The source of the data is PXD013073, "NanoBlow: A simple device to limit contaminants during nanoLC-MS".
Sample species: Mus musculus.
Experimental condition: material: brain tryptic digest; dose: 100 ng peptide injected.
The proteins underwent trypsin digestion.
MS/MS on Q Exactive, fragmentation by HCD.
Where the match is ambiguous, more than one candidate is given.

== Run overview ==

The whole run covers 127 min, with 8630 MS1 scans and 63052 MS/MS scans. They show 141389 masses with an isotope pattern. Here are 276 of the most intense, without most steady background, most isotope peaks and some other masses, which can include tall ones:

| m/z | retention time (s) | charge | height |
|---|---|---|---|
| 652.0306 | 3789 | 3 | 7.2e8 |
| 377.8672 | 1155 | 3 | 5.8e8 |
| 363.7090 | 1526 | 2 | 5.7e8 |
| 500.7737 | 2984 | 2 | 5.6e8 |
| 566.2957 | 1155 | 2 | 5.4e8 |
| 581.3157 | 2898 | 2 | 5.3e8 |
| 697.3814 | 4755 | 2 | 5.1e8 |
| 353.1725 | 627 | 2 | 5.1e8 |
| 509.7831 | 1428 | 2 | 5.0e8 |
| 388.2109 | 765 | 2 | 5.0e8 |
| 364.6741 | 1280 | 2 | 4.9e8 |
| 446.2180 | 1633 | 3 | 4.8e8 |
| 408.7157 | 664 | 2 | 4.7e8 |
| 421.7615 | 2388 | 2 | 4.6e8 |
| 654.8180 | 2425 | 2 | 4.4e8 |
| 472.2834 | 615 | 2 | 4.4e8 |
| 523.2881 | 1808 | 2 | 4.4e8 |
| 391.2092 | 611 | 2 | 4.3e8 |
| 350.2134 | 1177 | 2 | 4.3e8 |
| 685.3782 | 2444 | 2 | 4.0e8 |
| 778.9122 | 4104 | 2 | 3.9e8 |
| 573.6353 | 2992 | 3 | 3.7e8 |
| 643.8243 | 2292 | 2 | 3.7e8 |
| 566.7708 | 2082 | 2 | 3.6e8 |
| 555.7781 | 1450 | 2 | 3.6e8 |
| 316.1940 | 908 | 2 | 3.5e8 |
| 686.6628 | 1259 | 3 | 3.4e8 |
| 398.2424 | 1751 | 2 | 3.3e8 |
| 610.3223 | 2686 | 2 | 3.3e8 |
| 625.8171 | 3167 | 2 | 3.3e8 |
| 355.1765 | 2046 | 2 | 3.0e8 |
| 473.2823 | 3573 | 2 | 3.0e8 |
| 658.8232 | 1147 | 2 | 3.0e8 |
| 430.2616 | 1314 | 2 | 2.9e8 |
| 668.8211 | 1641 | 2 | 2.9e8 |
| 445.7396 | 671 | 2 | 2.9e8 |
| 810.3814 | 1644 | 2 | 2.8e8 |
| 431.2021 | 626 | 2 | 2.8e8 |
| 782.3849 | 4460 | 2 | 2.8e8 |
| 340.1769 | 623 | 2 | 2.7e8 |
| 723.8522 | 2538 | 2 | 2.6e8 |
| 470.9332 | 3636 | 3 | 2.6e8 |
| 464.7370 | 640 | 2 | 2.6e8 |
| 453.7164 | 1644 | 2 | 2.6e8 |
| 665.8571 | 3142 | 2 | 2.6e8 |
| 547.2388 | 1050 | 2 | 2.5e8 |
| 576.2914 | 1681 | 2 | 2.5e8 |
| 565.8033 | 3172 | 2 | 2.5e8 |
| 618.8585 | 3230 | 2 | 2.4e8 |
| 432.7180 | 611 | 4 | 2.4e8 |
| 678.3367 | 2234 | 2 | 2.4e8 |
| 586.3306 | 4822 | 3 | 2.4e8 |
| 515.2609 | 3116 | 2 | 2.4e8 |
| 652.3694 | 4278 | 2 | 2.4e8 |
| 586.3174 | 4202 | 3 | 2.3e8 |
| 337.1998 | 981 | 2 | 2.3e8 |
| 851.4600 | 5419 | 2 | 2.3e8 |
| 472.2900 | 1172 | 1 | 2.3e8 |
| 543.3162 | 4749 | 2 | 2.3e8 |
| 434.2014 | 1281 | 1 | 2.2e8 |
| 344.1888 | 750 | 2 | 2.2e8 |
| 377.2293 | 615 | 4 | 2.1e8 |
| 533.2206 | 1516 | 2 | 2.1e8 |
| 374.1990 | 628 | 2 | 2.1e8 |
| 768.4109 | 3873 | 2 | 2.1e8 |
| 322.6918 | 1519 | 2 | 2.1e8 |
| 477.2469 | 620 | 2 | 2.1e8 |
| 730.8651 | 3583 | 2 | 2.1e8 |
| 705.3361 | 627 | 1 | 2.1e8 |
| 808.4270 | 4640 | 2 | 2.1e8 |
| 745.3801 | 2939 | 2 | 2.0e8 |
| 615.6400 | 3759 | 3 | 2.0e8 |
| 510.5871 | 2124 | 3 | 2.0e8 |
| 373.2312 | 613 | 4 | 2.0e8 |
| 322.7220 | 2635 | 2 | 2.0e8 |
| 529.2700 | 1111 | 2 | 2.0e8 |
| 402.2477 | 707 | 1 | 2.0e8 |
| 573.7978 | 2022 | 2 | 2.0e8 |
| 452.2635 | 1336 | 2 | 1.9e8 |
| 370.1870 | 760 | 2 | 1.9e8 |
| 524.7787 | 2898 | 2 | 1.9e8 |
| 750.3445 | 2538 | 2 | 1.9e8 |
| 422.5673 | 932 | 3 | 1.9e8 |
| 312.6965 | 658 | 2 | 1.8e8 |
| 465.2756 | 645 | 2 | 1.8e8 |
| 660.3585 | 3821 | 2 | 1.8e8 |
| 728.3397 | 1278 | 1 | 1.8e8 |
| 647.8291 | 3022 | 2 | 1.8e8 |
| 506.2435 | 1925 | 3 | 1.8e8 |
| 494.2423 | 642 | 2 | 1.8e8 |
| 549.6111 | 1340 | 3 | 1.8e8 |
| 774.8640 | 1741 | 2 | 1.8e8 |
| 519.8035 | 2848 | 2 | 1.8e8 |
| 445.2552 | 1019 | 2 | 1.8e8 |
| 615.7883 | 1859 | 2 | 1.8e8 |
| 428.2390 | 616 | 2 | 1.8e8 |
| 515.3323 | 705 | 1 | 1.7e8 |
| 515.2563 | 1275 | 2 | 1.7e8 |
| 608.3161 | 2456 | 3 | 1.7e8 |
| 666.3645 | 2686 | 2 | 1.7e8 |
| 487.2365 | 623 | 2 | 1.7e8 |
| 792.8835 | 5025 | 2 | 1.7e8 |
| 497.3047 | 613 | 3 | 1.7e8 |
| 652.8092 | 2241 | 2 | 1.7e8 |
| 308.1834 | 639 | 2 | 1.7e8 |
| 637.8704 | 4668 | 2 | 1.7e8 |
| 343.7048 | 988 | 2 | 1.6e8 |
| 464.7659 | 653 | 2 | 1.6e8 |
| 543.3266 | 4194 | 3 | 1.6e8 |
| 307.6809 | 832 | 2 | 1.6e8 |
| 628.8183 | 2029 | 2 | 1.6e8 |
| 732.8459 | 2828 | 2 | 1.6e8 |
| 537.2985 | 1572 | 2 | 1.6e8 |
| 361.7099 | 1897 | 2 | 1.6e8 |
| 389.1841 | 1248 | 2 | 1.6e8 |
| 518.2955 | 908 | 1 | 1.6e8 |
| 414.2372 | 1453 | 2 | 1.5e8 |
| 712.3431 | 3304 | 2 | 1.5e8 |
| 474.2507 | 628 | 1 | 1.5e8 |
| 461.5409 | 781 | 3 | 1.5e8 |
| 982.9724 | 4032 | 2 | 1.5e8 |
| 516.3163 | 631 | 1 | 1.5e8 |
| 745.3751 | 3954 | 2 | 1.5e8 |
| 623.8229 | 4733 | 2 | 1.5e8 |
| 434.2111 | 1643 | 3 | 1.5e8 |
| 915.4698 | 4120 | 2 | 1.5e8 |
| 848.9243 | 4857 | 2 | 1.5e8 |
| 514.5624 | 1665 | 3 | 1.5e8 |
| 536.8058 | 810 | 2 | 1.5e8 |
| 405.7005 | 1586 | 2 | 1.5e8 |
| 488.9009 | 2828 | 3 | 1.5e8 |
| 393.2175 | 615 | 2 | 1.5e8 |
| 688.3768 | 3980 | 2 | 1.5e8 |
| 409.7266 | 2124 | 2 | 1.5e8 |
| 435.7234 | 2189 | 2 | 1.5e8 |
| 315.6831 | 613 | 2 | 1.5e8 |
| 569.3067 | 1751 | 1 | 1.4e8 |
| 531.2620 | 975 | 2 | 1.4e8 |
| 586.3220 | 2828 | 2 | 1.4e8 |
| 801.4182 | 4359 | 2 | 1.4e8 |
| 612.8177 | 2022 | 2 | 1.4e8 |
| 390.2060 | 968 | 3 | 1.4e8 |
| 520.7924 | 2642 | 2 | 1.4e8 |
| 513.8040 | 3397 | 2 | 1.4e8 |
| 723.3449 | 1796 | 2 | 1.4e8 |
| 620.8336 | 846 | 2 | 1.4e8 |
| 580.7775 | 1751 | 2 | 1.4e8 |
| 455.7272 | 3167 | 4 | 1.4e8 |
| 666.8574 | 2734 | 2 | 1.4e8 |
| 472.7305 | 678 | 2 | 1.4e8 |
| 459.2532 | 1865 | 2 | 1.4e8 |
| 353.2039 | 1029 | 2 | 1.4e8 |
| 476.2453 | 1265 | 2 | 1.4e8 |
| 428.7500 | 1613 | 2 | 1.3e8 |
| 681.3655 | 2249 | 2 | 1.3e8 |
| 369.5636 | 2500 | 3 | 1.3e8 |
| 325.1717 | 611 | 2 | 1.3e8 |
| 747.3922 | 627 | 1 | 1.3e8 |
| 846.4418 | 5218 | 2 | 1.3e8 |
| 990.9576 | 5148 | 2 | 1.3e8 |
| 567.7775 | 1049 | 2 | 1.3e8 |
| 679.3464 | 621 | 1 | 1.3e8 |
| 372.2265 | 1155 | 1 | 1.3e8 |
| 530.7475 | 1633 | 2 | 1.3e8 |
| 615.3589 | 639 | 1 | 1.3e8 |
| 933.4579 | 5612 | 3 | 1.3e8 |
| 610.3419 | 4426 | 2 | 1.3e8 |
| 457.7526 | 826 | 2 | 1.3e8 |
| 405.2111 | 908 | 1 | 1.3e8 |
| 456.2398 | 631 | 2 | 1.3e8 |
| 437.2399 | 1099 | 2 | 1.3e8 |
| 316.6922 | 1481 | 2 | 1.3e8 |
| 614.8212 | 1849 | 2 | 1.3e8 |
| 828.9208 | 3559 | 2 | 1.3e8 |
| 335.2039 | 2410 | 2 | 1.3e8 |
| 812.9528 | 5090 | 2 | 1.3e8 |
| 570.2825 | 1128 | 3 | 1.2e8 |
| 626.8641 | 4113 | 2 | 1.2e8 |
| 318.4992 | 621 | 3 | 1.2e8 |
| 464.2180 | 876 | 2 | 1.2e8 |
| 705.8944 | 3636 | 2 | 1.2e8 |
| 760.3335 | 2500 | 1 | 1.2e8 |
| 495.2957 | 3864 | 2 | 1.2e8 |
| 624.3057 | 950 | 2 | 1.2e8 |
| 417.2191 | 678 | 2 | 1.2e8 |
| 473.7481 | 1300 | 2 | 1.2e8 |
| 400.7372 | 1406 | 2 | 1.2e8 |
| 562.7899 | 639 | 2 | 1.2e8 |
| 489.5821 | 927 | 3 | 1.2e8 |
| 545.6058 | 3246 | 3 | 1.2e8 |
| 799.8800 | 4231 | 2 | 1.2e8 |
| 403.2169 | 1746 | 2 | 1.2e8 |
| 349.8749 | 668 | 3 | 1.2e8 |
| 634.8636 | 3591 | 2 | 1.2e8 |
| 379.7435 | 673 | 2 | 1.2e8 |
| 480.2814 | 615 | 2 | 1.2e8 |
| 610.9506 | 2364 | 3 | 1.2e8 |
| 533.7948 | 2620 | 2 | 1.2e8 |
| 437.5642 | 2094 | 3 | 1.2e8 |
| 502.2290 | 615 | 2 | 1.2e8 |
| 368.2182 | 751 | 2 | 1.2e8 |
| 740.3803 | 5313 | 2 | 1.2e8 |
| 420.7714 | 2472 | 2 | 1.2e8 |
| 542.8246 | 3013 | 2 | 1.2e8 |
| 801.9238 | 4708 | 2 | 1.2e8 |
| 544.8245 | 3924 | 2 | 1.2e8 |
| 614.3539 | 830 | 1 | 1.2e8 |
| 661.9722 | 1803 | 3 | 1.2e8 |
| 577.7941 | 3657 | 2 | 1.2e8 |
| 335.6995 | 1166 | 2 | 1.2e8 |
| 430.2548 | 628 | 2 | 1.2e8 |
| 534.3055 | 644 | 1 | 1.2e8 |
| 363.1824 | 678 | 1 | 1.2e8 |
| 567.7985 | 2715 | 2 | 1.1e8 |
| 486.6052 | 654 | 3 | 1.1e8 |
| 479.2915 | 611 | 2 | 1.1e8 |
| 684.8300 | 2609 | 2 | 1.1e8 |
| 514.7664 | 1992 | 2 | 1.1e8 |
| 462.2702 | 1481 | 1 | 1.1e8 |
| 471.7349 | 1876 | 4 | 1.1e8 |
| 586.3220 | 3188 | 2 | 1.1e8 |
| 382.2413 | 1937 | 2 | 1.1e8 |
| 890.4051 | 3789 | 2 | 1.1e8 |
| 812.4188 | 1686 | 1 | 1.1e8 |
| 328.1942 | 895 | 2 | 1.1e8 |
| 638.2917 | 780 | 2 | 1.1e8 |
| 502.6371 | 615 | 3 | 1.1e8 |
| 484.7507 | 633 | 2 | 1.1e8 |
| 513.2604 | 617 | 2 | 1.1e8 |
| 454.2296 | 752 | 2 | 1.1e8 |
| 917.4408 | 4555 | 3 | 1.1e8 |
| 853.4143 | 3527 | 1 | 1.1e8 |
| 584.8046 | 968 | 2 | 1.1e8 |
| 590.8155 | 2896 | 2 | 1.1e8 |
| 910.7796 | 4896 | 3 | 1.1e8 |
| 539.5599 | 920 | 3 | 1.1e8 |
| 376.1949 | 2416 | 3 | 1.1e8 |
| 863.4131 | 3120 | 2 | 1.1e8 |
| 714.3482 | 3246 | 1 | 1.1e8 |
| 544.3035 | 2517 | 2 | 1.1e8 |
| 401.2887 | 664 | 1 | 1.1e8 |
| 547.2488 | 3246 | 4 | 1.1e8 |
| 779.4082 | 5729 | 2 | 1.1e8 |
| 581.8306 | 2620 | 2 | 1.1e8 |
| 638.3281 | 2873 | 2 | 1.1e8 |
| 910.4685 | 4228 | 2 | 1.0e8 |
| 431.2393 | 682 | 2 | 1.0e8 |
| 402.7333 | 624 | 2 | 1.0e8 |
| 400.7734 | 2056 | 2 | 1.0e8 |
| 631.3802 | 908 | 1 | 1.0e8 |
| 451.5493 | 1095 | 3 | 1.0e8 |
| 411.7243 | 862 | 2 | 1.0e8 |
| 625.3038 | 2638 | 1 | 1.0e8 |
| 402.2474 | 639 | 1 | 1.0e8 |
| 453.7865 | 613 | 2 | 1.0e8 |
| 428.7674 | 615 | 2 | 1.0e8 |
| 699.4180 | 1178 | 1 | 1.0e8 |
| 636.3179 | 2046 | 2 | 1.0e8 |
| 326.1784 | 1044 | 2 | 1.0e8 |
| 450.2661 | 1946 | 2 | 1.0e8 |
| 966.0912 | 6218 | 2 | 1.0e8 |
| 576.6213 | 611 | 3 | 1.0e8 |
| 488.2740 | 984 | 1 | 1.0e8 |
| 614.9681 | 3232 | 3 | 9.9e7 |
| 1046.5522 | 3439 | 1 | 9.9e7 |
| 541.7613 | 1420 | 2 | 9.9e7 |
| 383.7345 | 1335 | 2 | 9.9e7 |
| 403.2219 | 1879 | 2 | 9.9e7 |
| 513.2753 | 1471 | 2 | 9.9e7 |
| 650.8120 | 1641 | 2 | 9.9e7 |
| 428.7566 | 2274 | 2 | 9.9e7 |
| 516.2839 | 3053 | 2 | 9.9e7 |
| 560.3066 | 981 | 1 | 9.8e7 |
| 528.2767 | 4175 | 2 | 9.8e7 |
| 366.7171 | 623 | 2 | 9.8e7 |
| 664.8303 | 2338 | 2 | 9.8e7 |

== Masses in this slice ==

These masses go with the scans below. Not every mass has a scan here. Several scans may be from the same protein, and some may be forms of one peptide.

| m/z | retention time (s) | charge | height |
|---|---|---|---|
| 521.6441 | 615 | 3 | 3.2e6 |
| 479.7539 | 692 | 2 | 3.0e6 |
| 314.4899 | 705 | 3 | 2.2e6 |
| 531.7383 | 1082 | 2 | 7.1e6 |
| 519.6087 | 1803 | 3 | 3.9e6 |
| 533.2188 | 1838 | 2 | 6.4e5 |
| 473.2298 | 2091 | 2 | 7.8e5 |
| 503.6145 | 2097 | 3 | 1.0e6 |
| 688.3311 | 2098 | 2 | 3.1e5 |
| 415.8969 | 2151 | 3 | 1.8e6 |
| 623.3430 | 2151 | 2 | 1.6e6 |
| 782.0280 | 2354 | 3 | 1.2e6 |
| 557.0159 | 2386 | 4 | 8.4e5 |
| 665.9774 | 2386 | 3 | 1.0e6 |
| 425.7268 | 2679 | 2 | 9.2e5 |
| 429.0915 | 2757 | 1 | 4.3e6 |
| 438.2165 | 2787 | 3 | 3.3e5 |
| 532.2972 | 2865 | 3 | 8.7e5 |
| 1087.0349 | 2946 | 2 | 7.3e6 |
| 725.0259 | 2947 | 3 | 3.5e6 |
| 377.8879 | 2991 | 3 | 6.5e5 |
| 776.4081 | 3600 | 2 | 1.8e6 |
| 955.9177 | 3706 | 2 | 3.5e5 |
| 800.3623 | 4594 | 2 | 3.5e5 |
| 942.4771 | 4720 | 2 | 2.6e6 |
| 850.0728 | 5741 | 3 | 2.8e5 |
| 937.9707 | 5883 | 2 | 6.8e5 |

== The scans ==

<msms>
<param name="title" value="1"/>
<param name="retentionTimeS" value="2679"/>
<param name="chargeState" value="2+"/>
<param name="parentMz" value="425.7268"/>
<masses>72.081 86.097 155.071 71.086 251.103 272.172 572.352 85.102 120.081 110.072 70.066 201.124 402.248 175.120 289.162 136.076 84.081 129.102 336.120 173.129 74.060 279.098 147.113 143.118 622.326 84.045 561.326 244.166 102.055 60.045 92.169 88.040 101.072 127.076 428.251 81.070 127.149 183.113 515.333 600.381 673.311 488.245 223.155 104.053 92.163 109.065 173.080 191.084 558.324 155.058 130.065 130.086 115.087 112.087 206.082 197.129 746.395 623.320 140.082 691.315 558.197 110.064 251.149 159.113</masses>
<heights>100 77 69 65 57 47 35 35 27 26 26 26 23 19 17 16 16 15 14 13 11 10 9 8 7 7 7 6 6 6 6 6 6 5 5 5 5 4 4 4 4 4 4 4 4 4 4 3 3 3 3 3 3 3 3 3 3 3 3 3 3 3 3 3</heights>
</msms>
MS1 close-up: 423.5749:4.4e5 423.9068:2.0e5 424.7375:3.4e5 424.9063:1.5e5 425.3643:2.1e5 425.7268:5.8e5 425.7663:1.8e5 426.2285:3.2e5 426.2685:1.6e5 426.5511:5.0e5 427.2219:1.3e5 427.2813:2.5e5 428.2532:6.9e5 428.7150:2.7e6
Annotated peaks:
175.120 → y1 +R
289.162 → y3 +GG
402.248 → y4 +L
515.333 → y5 +L
572.352 → y6 +G
279.098 → b2 +DY
336.120 → b3 +G
88.040 → a1
251.103 → a2
86.097 → imm L/I
112.087 → imm R-17
136.076 → imm Y
Best match: DYGLLGGR
Chance of being right: 0.99

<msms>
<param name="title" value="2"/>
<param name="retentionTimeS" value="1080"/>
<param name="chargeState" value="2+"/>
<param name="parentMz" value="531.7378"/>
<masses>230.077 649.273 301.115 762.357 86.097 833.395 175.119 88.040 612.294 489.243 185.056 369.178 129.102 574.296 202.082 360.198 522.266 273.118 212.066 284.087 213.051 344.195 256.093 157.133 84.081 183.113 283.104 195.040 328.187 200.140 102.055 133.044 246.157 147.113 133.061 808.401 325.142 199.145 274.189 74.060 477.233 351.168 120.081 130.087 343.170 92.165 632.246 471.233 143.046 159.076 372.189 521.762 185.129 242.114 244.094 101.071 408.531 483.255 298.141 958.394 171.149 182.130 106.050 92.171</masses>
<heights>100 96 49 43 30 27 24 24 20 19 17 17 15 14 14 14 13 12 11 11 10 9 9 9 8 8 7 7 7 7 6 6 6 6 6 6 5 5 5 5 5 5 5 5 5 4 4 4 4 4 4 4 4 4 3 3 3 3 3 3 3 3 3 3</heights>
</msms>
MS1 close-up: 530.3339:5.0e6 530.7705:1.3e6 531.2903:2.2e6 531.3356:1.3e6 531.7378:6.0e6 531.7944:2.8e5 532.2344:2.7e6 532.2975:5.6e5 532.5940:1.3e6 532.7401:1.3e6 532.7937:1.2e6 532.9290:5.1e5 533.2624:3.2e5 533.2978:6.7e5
Annotated peaks:
175.119 → y1 +R
246.157 → y2 +A
360.198 → y3 +N
489.243 → y4 +E
649.273 → y5 +C[+57.0215]
325.142 → y5^2
762.357 → y6 +L
833.395 → y7 +A
230.077 → b2 +DN
301.115 → b3 +A
343.170 → y3-17
471.233 → y4-18
632.246 → y5-17
212.066 → b2-18
213.051 → b2-17
283.104 → b3-18
284.087 → b3-17
88.040 → a1
202.082 → a2
273.118 → a3
157.133 → AL-28 internal
185.129 → AL internal
244.094 → EN internal
86.097 → imm L/I
102.055 → imm E
133.044 → imm C(cam)
Best match: DNALC[+57.0215]ENAR
Chance of being right: 0.99

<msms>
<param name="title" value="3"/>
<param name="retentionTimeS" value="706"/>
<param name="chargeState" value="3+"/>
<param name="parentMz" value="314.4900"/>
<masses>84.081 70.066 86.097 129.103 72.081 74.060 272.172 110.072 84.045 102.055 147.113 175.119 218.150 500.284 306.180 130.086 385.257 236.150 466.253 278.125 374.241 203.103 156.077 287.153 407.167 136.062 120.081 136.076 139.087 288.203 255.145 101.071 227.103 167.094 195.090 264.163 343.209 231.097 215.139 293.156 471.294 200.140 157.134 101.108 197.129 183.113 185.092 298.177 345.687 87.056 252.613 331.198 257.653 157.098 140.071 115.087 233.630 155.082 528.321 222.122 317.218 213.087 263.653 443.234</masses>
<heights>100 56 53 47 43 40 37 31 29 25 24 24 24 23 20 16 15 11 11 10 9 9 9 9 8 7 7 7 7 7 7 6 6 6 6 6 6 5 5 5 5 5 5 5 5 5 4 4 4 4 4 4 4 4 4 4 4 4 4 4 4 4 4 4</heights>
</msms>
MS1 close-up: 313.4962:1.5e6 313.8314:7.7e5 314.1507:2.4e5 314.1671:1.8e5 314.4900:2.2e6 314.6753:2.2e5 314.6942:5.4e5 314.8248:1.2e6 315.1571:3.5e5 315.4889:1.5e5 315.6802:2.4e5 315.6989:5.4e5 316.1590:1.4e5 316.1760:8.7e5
Annotated peaks:
147.113 → y1 +K
74.060 → y1^2
218.150 → y2 +A
317.218 → y3 +V
374.241 → y4 +G
471.294 → y5 +P
236.150 → y5^2
129.103 → y1-18
130.086 → y1-17
200.140 → y2-18
278.125 → b3-64
407.167 → b4-64
293.156 → precursor-64^3
70.066 → imm P
72.081 → imm V
84.045 → imm E-18
84.081 → imm K-17
101.108 → imm K
102.055 → imm E
110.072 → imm H
Best match: M[+15.9949]GHEPGVAK
Chance of being right: 0.99

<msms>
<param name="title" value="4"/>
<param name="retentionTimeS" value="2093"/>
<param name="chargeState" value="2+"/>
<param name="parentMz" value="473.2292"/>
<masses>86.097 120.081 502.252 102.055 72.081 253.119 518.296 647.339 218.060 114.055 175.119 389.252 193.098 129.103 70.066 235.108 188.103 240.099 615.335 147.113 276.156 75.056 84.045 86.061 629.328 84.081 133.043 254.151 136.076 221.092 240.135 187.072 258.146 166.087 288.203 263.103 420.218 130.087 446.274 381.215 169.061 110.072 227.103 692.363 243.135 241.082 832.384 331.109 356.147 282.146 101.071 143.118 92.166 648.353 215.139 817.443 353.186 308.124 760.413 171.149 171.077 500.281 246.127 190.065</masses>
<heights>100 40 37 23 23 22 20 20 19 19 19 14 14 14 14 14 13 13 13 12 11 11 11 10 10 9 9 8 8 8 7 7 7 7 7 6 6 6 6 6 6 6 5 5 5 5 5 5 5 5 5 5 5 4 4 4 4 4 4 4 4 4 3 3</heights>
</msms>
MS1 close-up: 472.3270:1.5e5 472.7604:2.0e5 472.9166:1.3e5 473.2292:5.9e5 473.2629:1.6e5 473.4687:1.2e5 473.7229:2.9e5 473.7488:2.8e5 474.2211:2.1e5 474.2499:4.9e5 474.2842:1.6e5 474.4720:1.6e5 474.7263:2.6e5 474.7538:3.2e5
Annotated peaks:
147.113 → y1 +K
276.156 → y2 +E
502.252 → y4 +PE
615.335 → y5 +I
832.384 → y7 +GC[+57.0215]
114.055 → b1 +[+42.0106]-A
171.077 → b2 +G
331.109 → b3 +C[+57.0215]
129.103 → y1-18
130.087 → y1-17
258.146 → y2-18
86.061 → a1
356.147 → PEE internal
70.066 → imm P
84.045 → imm E-18
84.081 → imm K-17
86.097 → imm L/I
102.055 → imm E
133.043 → imm C(cam)
Best match: [+42.0106]-AGC[+57.0215]IPEEK
Chance of being right: 0.90
Probable co-eluting peptide: EGLEETLR (2+), giving y1 175.119, b2 187.072, y2 288.203, y3 389.252, y4 518.296, y5 647.339, y7 817.443

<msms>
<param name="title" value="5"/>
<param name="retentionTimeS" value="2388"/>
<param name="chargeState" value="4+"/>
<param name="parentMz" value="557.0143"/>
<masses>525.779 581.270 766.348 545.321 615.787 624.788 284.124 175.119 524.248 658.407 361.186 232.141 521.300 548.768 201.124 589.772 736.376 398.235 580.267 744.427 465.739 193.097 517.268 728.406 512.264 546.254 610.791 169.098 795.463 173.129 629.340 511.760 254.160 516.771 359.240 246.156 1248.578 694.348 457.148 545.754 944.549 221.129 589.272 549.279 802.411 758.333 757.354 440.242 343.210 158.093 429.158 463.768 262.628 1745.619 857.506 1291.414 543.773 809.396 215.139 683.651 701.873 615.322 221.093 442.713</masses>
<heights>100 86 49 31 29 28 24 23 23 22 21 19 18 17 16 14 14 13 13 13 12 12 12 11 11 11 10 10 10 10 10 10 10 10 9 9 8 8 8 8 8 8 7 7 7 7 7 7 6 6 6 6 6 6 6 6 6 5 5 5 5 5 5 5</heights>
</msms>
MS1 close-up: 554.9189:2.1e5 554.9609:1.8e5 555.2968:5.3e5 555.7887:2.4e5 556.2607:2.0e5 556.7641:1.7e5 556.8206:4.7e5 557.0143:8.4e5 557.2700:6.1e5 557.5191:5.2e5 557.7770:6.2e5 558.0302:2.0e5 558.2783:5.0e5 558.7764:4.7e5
Annotated peaks:
175.119 → y1 +R
232.141 → y2 +G
361.186 → y3 +E
524.248 → y4 +Y
262.628 → y4^2
581.270 → y5 +G
694.348 → y6 +L
254.160 → b2 +RP
440.242 → b3 +W
802.411 → b6 +PQH
465.739 → b7^2 +Q
545.754 → b8^2 +C[+57.0215]
589.272 → b9^2 +S
1248.578 → b10 +A
624.788 → b10^2
766.348 → b13^2 +PAD
158.093 → y1-17
580.267 → b9-18^2
615.787 → b10-18^2
169.098 → AP internal
193.097 → GY-28 internal
221.093 → GY internal
284.124 → PAD internal
546.254 → b8^2 13C
Best match: RPWPQHQC[+57.0215]SAPADLGYEGR
Chance of being right: 0.99

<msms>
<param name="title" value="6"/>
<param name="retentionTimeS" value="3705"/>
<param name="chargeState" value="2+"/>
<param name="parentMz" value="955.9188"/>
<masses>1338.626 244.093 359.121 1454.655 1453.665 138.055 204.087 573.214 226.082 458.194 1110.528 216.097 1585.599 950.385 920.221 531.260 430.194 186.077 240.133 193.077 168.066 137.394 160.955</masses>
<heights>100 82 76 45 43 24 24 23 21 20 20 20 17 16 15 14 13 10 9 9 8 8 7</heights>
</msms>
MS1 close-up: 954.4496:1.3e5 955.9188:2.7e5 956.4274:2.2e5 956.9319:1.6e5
Annotated peaks:
1110.528 → y10
1338.626 → y12 +PM
1453.665 → y13 +D
244.093 → b2 +NE
359.121 → b3 +D
458.194 → b4 +V
573.214 → b5 +D
226.082 → b2-18
216.097 → a2
430.194 → a4
Best match: NEDVDPMAASAEYELEK
Chance of being right: 0.90

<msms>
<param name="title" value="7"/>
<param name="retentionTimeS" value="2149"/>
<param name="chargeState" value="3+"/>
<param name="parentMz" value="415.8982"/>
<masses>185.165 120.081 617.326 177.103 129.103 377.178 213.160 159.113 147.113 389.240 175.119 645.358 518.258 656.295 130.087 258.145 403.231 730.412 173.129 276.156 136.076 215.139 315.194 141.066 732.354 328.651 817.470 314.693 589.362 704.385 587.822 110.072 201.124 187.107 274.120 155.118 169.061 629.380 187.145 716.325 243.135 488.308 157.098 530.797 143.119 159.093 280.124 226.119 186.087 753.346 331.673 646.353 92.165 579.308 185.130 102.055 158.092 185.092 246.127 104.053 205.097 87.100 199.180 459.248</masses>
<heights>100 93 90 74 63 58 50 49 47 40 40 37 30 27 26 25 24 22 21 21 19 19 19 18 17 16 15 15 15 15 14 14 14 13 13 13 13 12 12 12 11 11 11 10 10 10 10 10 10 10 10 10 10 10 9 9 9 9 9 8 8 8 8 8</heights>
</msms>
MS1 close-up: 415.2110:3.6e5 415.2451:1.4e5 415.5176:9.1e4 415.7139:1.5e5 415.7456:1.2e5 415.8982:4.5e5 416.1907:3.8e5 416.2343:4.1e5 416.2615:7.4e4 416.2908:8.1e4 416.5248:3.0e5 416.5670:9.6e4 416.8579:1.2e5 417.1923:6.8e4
Annotated peaks:
147.113 → y1 +K
276.156 → y2 +E
389.240 → y3 +L
488.308 → y4 +V
589.362 → y5 +T
704.385 → y6 +D
817.470 → y7 +L
530.797 → y9^2 +DK
587.822 → y10^2 +N
186.087 → b2 +AN
129.103 → y1-18
130.087 → y1-17
258.145 → y2-18
579.308 → y10-17^2
169.061 → b2-17
158.092 → a2
102.055 → imm E
Best match: ANDKLDTVLEK
Chance of being right: 0.99

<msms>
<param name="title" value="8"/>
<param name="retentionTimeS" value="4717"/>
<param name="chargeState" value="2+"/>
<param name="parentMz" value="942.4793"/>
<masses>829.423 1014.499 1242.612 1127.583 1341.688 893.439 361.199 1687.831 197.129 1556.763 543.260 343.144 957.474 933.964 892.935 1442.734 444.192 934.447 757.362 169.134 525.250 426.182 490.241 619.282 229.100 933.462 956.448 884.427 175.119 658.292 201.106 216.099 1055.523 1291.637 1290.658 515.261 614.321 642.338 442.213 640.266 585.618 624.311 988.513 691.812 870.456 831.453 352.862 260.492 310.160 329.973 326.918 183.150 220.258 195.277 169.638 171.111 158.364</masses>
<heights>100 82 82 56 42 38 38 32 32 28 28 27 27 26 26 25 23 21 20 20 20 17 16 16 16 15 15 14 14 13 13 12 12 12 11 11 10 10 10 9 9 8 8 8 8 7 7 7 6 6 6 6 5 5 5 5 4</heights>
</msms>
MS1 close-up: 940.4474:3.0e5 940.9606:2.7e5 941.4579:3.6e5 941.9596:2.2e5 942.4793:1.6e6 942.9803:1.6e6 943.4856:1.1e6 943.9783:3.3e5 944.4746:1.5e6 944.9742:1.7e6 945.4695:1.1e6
Annotated peaks:
175.119 → y1 +R
361.199 → y2 +W
490.241 → y3 +E
619.282 → y4 +E
829.423 → y6 +PI
957.474 → y7 +Q
1014.499 → y8 +G
1127.583 → y9 +L
1242.612 → y10 +D
1341.688 → y11 +V
1442.734 → y12 +T
1556.763 → y13 +N
1687.831 → y14 +M
892.935 → y15^2 +P
197.129 → b2 +VP
442.213 → b4 +MN
543.260 → b5 +T
642.338 → b6 +V
757.362 → b7 +D
870.456 → b8 +L
1055.523 → b10 +GQ
884.427 → y15-17^2
310.160 → b3-18
525.250 → b5-18
624.311 → b6-18
169.134 → a2
933.462 → precursor-18^2
933.964 → precursor-17^2
171.111 → LG internal
201.106 → PM-28 internal
216.099 → NT internal
229.100 → PM internal
343.144 → PMN internal
444.192 → PMNT internal
658.292 → PMNTVD internal
893.439 → y15^2 13C
Best match: VPMNTVDLGQPIEEWR
Chance of being right: 0.99

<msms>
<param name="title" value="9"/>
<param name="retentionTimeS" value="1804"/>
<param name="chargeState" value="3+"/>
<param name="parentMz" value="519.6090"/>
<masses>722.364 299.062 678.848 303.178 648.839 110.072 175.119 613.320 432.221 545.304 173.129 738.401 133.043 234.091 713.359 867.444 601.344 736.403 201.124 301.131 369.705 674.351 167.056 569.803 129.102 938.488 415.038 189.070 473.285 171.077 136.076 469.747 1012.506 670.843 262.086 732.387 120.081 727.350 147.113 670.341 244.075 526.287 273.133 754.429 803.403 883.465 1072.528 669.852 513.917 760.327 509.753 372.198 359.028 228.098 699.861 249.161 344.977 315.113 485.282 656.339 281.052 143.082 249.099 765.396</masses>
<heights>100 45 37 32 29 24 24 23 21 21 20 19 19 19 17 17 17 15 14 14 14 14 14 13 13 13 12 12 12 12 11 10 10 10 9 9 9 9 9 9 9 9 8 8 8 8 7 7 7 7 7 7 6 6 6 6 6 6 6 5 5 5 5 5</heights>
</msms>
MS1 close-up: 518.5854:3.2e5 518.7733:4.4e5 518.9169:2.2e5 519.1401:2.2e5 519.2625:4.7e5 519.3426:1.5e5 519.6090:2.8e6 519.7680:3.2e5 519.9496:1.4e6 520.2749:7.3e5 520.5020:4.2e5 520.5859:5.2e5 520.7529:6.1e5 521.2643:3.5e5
Annotated peaks:
175.119 → y1 +R
303.178 → y2 +Q
432.221 → y3 +E
545.304 → y4 +L
674.351 → y5 +E
1072.528 → y9
678.848 → y11^2 +QR
722.364 → y12^2 +S
201.124 → b2 +LS
485.282 → b4 +QR
754.429 → b7 +PTA
883.465 → b8 +E
1012.506 → b9 +E
656.339 → y5-18
670.341 → y11-17^2
713.359 → y12-18^2
173.129 → a2
372.198 → SQR internal
670.843 → y11-17^2 13C
Best match: LSQRPTAEELEQR
Chance of being right: 0.99
Probable co-eluting peptide: C[+57.0215]TASSLAEHQANLR (3+), giving b2 262.086, y4 473.285, y5 601.344, y6 738.401, y7 867.444, y8 938.488

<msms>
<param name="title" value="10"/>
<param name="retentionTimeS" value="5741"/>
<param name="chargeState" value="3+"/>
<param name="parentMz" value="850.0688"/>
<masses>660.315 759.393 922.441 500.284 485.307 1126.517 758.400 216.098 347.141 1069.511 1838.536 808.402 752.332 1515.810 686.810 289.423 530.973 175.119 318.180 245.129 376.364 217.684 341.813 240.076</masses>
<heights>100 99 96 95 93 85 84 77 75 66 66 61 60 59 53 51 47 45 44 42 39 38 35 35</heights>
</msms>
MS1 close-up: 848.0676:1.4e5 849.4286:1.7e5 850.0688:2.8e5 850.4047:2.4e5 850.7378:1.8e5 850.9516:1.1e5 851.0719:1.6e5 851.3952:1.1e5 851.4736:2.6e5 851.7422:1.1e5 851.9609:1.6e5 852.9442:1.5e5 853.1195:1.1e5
Annotated peaks:
175.119 → y1 +R
500.284 → y4 +PVE
660.315 → y5 +C[+57.0215]
759.393 → y6 +V
922.441 → y7 +Y
1069.511 → y8 +F
1126.517 → y9 +G
216.098 → b2 +SQ
347.141 → b3 +M
752.332 → b6 +IYE
Best match: SQMIYEIIDNSQGFYVC[+57.0215]PVER
Chance of being right: 0.99

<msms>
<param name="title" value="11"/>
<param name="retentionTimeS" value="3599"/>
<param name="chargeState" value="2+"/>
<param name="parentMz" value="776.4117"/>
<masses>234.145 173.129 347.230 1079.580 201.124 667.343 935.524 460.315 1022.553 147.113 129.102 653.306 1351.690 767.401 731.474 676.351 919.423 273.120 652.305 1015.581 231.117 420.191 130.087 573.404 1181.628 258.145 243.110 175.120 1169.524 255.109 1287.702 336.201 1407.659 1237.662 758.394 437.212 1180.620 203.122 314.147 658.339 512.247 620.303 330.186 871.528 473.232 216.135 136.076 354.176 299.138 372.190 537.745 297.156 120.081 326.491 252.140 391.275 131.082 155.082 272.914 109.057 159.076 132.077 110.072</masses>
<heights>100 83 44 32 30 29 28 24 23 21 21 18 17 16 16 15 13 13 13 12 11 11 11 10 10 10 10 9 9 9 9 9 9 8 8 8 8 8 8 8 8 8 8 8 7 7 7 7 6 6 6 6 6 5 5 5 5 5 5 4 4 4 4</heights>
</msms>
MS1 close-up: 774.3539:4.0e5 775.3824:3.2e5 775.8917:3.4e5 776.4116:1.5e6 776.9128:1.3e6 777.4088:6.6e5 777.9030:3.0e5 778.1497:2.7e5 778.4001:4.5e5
Annotated peaks:
147.113 → y1 +K
234.145 → y2 +S
347.230 → y3 +I
460.315 → y4 +L
573.404 → y5 +L
731.474 → y7 +GT
935.524 → y9 +GM[+15.9949]
1022.553 → y10 +S
1079.580 → y11 +G
1180.620 → y12 +T
1237.662 → y13 +G
1351.690 → y15 +GG
676.351 → y15^2
201.124 → b2 +SL
258.145 → b3 +G
372.190 → b5 +GG
473.232 → b6 +T
129.102 → y1-18
130.087 → y1-17
216.135 → y2-18
871.528 → y9-64
1015.581 → y11-64
1287.702 → y15-64
667.343 → y15-18^2
297.156 → b4-18
354.176 → b5-18
512.247 → b7-18
173.129 → a2
767.401 → precursor-18^2
131.082 → GT-28 internal
159.076 → GT internal
273.120 → GGGT internal
1181.628 → y12 13C
Best match: SLGGGTGSGM[+15.9949]GTLLISK
Chance of being right: 0.99

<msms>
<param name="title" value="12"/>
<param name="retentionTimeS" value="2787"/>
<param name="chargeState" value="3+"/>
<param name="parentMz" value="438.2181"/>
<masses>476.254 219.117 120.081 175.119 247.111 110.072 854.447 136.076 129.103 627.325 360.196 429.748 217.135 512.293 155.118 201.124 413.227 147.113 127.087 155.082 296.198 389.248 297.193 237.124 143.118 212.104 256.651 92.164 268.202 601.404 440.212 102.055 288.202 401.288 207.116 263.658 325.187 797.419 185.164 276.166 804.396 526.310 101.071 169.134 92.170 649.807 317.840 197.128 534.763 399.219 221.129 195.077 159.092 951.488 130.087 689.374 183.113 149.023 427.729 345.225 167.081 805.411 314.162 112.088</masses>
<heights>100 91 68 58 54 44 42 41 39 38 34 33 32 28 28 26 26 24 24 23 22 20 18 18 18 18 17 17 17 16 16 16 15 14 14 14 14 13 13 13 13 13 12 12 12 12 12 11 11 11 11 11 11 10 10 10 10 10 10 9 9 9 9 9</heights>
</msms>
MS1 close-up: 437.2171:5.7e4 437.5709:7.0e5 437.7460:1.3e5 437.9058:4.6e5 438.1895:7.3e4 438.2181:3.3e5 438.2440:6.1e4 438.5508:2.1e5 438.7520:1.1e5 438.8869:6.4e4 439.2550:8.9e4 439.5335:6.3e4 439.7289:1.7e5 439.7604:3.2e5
Annotated peaks:
175.119 → y1 +R
288.202 → y2 +L
389.248 → y3 +T
526.310 → y4 +H
263.658 → y4^2
689.374 → y5 +Y
804.396 → y6 +D
534.763 → y8^2 +TY
217.135 → a2
110.072 → imm H
112.088 → imm R-17
120.081 → imm F
136.076 → imm Y
Best match: PFTYDYHTLR
Chance of being right: 0.95

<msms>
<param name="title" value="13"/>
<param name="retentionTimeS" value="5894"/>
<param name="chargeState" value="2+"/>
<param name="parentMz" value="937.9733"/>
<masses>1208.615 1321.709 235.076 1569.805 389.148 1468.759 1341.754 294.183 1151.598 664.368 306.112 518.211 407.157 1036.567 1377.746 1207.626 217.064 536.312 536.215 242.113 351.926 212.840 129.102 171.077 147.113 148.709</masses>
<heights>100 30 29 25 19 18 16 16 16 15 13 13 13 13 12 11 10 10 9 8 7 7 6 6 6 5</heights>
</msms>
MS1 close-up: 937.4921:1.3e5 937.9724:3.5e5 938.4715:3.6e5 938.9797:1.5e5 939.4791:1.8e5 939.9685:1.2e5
Annotated peaks:
147.113 → y1 +K
294.183 → y2 +F
536.312 → y4 +EL
664.368 → y5 +Q
1036.567 → y9
1151.598 → y10 +N[+0.9840]
1208.615 → y11 +G
1321.709 → y12 +I
1468.759 → y13 +F
1569.805 → y14 +T
235.076 → b2 +M[+15.9949]S
306.112 → b3 +A
407.157 → b4 +T
129.102 → y1-18
171.077 → b2-64
217.064 → b2-18
242.113 → b3-64
389.148 → b4-18
536.215 → b5-18
Best match: M[+15.9949]SATFIGN[+0.9840]STAIQELFK
Chance of being right: 0.98

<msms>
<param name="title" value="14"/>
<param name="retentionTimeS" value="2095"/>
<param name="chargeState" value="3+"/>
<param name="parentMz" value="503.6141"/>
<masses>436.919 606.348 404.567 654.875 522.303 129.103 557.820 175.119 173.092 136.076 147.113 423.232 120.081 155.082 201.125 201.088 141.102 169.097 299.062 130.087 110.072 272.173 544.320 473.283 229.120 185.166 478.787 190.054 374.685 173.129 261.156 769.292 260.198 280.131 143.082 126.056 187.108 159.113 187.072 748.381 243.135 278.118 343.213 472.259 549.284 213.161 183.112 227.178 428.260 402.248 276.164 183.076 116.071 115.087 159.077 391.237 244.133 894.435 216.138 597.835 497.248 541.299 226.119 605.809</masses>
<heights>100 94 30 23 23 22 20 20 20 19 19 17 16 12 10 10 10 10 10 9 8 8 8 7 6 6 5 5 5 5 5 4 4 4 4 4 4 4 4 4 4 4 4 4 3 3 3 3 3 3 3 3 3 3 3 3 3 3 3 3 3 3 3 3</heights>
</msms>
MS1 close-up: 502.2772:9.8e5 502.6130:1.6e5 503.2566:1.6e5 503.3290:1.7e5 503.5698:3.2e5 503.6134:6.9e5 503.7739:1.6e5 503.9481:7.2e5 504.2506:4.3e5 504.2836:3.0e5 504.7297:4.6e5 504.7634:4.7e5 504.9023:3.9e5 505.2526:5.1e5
Annotated peaks:
175.119 → y1 +R
343.213 → y3 +PA
428.260 → y8^2
478.787 → y9^2 +T
522.303 → y10^2 +S
557.820 → y11^2 +A
606.348 → y12^2 +P
404.567 → y12^3
654.875 → y13^2 +P
436.919 → y13^3
201.088 → b2 +EA
597.835 → y12-17^2
183.076 → b2-18
280.131 → b3-18
173.092 → a2
Best match: EAPPASTVSGIRPAR
Chance of being right: 0.99

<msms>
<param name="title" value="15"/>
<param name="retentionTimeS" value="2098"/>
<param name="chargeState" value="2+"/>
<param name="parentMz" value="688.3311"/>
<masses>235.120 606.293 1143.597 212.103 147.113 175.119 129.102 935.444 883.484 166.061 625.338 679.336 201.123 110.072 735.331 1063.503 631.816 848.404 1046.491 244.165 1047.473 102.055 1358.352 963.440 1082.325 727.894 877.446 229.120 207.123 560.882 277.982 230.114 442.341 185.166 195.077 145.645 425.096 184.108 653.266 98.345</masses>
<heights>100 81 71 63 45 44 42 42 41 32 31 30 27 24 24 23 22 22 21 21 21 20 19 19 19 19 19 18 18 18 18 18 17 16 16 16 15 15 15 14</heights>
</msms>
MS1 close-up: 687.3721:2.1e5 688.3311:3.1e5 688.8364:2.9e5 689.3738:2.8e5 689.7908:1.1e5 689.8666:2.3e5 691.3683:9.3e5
Annotated peaks:
147.113 → y1 +K
606.293 → y6
735.331 → y7 +E
848.404 → y8 +L
935.444 → y9 +S
1063.503 → y10 +Q
212.103 → b2 +NP
129.102 → y1-18
1046.491 → y10-17
195.077 → b2-17
184.108 → a2
679.336 → precursor-18^2
102.055 → imm E
Best match: NPTQSLEPSMGSK
Chance of being right: 0.99

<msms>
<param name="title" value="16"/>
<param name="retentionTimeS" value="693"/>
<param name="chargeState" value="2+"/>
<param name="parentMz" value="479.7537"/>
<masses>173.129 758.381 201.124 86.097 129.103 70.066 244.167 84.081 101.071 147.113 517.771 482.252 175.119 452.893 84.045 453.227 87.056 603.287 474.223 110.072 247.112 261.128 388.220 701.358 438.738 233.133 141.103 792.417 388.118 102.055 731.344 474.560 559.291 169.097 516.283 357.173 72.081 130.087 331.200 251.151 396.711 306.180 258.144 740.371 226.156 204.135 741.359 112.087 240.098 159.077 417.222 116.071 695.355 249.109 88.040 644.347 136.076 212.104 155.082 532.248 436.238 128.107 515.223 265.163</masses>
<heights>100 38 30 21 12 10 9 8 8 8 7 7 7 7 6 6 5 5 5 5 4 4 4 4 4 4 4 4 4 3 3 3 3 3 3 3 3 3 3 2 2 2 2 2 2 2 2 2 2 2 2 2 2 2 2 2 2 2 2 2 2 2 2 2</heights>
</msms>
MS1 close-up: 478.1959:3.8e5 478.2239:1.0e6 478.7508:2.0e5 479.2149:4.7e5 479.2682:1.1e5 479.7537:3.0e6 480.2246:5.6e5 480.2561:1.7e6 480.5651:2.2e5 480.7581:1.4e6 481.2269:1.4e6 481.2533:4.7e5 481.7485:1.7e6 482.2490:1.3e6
Annotated peaks:
147.113 → y1 +K
244.167 → y2 +P
331.200 → y3 +S
388.220 → y4 +G
516.283 → y5 +Q
701.358 → y7 +GQ
758.381 → y8 +G
436.238 → y9^2 +L
201.124 → b2 +SL
258.144 → b3 +G
129.103 → y1-18
130.087 → y1-17
226.156 → y2-18
740.371 → y8-18
741.359 → y8-17
173.129 → a2
70.066 → imm P
84.045 → imm Q-17
84.081 → imm K-17
86.097 → imm L/I
101.071 → imm Q
Best match: SLGGQQGSPK
Chance of being right: 0.99

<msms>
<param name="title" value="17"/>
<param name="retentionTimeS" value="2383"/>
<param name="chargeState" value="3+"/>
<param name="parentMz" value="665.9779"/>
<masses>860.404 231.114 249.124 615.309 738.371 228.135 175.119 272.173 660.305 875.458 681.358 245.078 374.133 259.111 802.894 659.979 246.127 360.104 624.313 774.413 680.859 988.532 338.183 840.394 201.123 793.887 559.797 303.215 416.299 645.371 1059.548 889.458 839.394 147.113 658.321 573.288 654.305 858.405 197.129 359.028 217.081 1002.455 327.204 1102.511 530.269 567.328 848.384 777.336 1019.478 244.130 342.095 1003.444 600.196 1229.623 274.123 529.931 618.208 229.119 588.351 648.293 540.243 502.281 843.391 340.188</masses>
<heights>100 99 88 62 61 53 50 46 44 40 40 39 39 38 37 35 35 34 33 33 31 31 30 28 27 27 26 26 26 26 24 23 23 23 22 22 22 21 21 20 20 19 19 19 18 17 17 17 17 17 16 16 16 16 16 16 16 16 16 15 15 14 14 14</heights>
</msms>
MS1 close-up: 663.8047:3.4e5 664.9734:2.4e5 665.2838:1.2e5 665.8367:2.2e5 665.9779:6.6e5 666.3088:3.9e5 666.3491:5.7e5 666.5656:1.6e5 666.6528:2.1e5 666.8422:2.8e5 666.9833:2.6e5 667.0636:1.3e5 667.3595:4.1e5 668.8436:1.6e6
Annotated peaks:
175.119 → y1 +R
416.299 → y3 +KI
645.371 → y5 +ND
774.413 → y6 +E
875.458 → y7 +T
502.281 → y8^2 +K
559.797 → y9^2 +D
624.313 → y10^2 +E
680.859 → y11^2 +L
738.371 → y12^2 +D
802.894 → y13^2 +E
860.404 → y14^2 +D
1229.623 → y10-18
615.309 → y10-18^2
793.887 → y13-18^2
259.111 → b2-18
374.133 → b3-18
618.208 → b5-18
249.124 → a2
659.979 → precursor-18^3
660.305 → precursor-17^3
201.123 → DL-28 internal
217.081 → DE-28 internal
229.119 → DL internal
244.130 → DK internal
245.078 → DE internal
342.095 → DED-18 internal
360.104 → DED internal
681.358 → y11^2 13C
Best match: EFDEDLEDKTENDKIR
Chance of being right: 0.99

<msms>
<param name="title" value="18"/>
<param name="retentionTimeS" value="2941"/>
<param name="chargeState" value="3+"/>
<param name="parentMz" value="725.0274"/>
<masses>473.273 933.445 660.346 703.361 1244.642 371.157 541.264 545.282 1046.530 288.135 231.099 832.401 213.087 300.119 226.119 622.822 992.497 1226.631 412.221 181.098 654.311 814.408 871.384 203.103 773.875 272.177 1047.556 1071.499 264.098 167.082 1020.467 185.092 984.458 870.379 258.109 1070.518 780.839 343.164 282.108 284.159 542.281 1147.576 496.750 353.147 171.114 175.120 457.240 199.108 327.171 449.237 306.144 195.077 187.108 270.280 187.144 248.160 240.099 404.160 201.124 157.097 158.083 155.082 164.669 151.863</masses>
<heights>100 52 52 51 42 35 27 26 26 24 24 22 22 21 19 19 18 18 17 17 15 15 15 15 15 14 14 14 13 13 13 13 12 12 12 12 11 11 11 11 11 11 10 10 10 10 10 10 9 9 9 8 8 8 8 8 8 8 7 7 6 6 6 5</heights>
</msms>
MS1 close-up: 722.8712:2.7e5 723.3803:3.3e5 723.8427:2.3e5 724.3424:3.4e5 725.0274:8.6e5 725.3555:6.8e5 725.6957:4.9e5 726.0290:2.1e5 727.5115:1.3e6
Annotated peaks:
248.160 → y2 +TK
473.273 → y4 +PQ
703.361 → y6 +TE
832.401 → y7 +E
933.445 → y8 +T
1046.530 → y9 +L
1147.576 → y10 +T
1244.642 → y11 +P
622.822 → y11^2
231.099 → b2 +ET
814.408 → y7-18
1226.631 → y11-18
213.087 → b2-18
300.119 → b3-18
371.157 → b4-18
654.311 → b7-18
203.103 → a2
157.097 → PS-28 internal
167.082 → PS-18 internal
171.114 → PT-28 internal
181.098 → PT-18 internal
185.092 → PS internal
187.108 → SV internal
199.108 → PT internal
226.119 → PQ internal
240.099 → QE-18 internal
258.109 → QE internal
284.159 → PSV internal
412.221 → PSVQ internal
541.264 → PSVQE internal
542.281 → PTLTE internal
Best match: ETSAPSVQEPTLTETEPQTK
Chance of being right: 0.90

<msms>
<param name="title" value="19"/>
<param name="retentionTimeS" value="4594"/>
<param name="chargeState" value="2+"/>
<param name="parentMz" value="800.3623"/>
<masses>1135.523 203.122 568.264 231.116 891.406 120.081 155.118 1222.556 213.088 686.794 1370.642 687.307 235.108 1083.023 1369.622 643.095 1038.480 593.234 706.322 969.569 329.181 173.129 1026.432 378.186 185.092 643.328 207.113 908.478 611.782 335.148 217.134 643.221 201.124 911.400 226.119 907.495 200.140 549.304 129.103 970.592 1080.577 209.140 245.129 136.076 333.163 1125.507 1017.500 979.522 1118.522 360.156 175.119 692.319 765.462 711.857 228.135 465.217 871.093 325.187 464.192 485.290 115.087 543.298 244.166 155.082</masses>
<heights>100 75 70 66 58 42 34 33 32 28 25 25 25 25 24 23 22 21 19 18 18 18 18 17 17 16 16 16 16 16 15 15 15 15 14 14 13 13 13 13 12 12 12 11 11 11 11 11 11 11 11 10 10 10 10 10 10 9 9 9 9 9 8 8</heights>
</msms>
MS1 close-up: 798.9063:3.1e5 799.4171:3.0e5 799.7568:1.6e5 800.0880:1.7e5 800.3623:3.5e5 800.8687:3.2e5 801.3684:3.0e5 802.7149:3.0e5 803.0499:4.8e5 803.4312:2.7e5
Annotated peaks:
175.119 → y1 +R
335.148 → y2 +C[+57.0215]
464.192 → y3 +E
593.234 → y4 +E
706.322 → y5 +I
891.406 → y7 +GQ
1038.480 → y8 +F
1135.523 → y9 +P
568.264 → y9^2
1222.556 → y10 +S
611.782 → y10^2
1369.622 → y11 +F
231.116 → b2 +VM
378.186 → b3 +F
465.217 → b4 +S
1118.522 → b10-18
203.122 → a2
185.092 → SP internal
207.113 → FS-28 internal
217.134 → PF-28 internal
235.108 → FS internal
245.129 → PF internal
120.081 → imm F
Best match: VMFSPFGQIEEC[+57.0215]R
Chance of being right: 0.90

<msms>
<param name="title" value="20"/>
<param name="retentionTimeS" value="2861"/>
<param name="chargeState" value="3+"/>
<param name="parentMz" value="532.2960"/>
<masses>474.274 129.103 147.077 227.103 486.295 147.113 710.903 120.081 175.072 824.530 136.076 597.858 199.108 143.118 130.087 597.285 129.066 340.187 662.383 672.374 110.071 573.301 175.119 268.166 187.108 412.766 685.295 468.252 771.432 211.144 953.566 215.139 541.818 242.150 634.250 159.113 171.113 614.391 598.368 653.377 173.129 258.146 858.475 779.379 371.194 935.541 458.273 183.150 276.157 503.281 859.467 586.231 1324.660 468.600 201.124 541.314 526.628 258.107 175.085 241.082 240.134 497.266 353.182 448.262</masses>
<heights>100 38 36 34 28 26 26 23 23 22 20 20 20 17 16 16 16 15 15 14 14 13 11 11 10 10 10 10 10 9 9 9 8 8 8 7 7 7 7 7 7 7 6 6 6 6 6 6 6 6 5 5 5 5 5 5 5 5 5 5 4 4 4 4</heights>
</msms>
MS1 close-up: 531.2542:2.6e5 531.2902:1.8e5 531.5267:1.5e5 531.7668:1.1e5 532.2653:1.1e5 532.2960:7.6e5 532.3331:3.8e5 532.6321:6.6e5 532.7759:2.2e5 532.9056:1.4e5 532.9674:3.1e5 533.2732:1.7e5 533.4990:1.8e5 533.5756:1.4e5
Annotated peaks:
147.113 → y1 +K
276.157 → y2 +E
486.295 → y4 +PL
614.391 → y5 +K
824.530 → y7 +PI
412.766 → y7^2
953.566 → y8 +E
541.314 → y9^2 +Q
597.858 → y10^2 +I
662.383 → y11^2 +E
710.903 → y12^2 +P
474.274 → y12^3
175.072 → b2 +SS
129.103 → y1-18
130.087 → y1-17
258.146 → y2-18
935.541 → y8-18
653.377 → y11-18^2
147.077 → a2
526.628 → precursor-17^3
340.187 → PEI internal
353.182 → EIQ-18 internal
371.194 → EIQ internal
597.285 → PEIQE internal
Best match: SSPEIQEPIKPLEK
Chance of being right: 0.99

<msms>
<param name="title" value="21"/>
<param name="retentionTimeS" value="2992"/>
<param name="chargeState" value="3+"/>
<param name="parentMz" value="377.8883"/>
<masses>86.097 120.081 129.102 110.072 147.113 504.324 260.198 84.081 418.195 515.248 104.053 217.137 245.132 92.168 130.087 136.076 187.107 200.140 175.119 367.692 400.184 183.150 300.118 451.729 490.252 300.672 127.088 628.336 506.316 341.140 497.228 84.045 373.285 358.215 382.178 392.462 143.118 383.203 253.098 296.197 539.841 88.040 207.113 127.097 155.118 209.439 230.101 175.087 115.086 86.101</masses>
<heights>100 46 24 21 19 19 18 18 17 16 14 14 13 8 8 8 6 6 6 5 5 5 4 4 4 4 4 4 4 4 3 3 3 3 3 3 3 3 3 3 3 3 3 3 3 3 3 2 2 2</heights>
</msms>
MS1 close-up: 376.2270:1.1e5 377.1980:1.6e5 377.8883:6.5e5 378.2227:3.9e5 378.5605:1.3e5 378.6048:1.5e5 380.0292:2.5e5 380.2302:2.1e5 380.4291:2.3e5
Annotated peaks:
147.113 → y1 +K
260.198 → y2 +L
373.285 → y3 +L
504.324 → y4 +M
418.195 → b4
515.248 → b5 +P
628.336 → b6 +I
129.102 → y1-18
130.087 → y1-17
400.184 → b4-18
217.137 → IM-28 internal
245.132 → IM internal
300.118 → SDP internal
358.215 → IML internal
84.081 → imm K-17
86.097 → imm L/I
88.040 → imm D
104.053 → imm M
Best match: SKSDPIMLLK
Chance of being right: 0.99

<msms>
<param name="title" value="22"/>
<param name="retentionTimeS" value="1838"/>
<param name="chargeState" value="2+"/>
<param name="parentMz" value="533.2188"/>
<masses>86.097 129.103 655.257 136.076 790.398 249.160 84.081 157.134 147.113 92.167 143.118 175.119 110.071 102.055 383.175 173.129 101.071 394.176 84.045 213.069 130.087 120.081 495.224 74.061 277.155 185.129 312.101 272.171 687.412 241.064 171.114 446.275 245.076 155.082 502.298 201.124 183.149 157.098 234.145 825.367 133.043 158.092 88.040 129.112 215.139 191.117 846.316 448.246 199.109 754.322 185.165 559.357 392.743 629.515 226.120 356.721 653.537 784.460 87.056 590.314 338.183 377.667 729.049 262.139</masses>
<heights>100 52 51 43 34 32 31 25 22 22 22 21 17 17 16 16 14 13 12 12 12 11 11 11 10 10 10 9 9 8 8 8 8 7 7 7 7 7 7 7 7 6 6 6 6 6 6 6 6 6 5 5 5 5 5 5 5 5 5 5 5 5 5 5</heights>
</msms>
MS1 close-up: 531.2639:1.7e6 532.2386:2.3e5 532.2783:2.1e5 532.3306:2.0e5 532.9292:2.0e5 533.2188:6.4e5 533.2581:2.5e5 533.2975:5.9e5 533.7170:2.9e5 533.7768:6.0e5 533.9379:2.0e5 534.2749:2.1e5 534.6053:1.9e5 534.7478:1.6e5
Annotated peaks:
147.113 → y1 +K
234.145 → y2 +S
394.176 → y3 +C[+57.0215]
495.224 → y4 +T
655.257 → y5 +C[+57.0215]
754.322 → y6 +V
377.667 → y6^2
825.367 → y7 +A
241.064 → b2 +C[+39.9949]P
312.101 → b3 +A
129.103 → y1-18
130.087 → y1-17
213.069 → a2
74.061 → imm T
84.081 → imm K-17
133.043 → imm C(cam)
Best match: C[+39.9949]PAVC[+57.0215]TC[+57.0215]SK
Chance of being right: 0.75

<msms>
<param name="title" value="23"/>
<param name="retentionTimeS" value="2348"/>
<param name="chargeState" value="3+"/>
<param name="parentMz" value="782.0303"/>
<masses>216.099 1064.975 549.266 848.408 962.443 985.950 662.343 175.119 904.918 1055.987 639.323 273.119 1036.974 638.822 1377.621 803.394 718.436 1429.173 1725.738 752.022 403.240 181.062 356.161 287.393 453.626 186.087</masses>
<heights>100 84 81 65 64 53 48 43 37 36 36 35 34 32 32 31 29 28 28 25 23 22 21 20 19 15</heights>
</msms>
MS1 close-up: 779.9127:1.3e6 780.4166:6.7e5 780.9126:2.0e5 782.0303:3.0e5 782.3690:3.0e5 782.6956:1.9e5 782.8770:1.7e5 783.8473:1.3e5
Annotated peaks:
175.119 → y1 +R
549.266 → y5
662.343 → y6 +L
848.408 → y8 +GE
962.443 → y9 +N
803.394 → y15^2
985.950 → y18^2 +YSD
1064.975 → y20^2 +GT
216.099 → b2 +SQ
273.119 → b3 +G
1055.987 → y20-18^2
356.161 → b4-18
186.087 → QG internal
Best match: SQGTYSDTKEN[+0.9840]GINGELTSADR
Chance of being right: 0.80

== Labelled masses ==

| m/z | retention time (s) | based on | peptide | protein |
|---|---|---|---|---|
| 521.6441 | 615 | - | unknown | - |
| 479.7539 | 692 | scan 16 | SLGGQQGSPK | Iqsec1 |
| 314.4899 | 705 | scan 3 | M[+15.9949]GHEPGVAK | Cldn11 |
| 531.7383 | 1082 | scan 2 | DNALC[+57.0215]ENAR | Lgi1 |
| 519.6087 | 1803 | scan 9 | LSQRPTAEELEQR | Phactr1 (or a close relative) |
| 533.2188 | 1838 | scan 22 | C[+39.9949]PAVC[+57.0215]TC[+57.0215]SK (uncertain) | Lgi1, if the peptide is right |
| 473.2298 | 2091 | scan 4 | [+42.0106]-AGC[+57.0215]IPEEK | Ppm1e |
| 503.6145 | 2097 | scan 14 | EAPPASTVSGIRPAR | Oxr1 |
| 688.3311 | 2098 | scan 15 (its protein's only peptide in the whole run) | NPTQSLEPSMGSK | Fam171b (rests on one peptide) |
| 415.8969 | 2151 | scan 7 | ANDKLDTVLEK | Map2 |
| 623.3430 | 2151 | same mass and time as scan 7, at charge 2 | ANDKLDTVLEK | Map2 |
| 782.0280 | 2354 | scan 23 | SQGTYSDTKEN[+0.9840]GINGELTSADR (uncertain) | Map2, if the peptide is right |
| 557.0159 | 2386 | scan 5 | RPWPQHQC[+57.0215]SAPADLGYEGR | Ppm1e |
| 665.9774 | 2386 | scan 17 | EFDEDLEDKTENDKIR | Septin3 |
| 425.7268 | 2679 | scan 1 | DYGLLGGR | Hapln2 |
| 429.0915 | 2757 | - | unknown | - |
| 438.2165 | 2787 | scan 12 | PFTYDYHTLR | Fxyd1 |
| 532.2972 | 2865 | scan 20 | SSPEIQEPIKPLEK | Relch |
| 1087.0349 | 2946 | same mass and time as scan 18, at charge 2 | ETSAPSVQEPTLTETEPQTK | Map2 |
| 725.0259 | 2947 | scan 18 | ETSAPSVQEPTLTETEPQTK | Map2 |
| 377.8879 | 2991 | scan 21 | SKSDPIMLLK | Pdha1 |
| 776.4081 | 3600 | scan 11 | SLGGGTGSGM[+15.9949]GTLLISK | Tubb4b (or a close relative) |
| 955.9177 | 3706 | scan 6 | NEDVDPMAASAEYELEK | Ppp1r9b |
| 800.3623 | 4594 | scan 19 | VMFSPFGQIEEC[+57.0215]R | Celf2 |
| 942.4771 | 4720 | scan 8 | VPMNTVDLGQPIEEWR | Syt2 |
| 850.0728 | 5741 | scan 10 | SQMIYEIIDNSQGFYVC[+57.0215]PVER | Psat1 |
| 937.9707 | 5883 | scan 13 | M[+15.9949]SATFIGN[+0.9840]STAIQELFK | Tubb4b (or a close relative) |

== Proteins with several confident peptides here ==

- Scans 4 and 5: 2 peptides of Protein phosphatase 1E (Ppm1e, Q80TL0). These scans cover residues 2-9 and 524-542 of its 749 residues.
- Scans 7 and 18: 2 peptides of Microtubule-associated protein 2 (Map2, P20357). These scans cover residues 420-439 and 958-968 of its 1828 residues. Scan 23 may belong here too.
- Scans 11 and 13: 2 peptides of Tubulin beta-4B chain (Tubb4b, P68372). These scans cover residues 138-154 and 363-379 of its 445 residues. Each could also come from a close relative.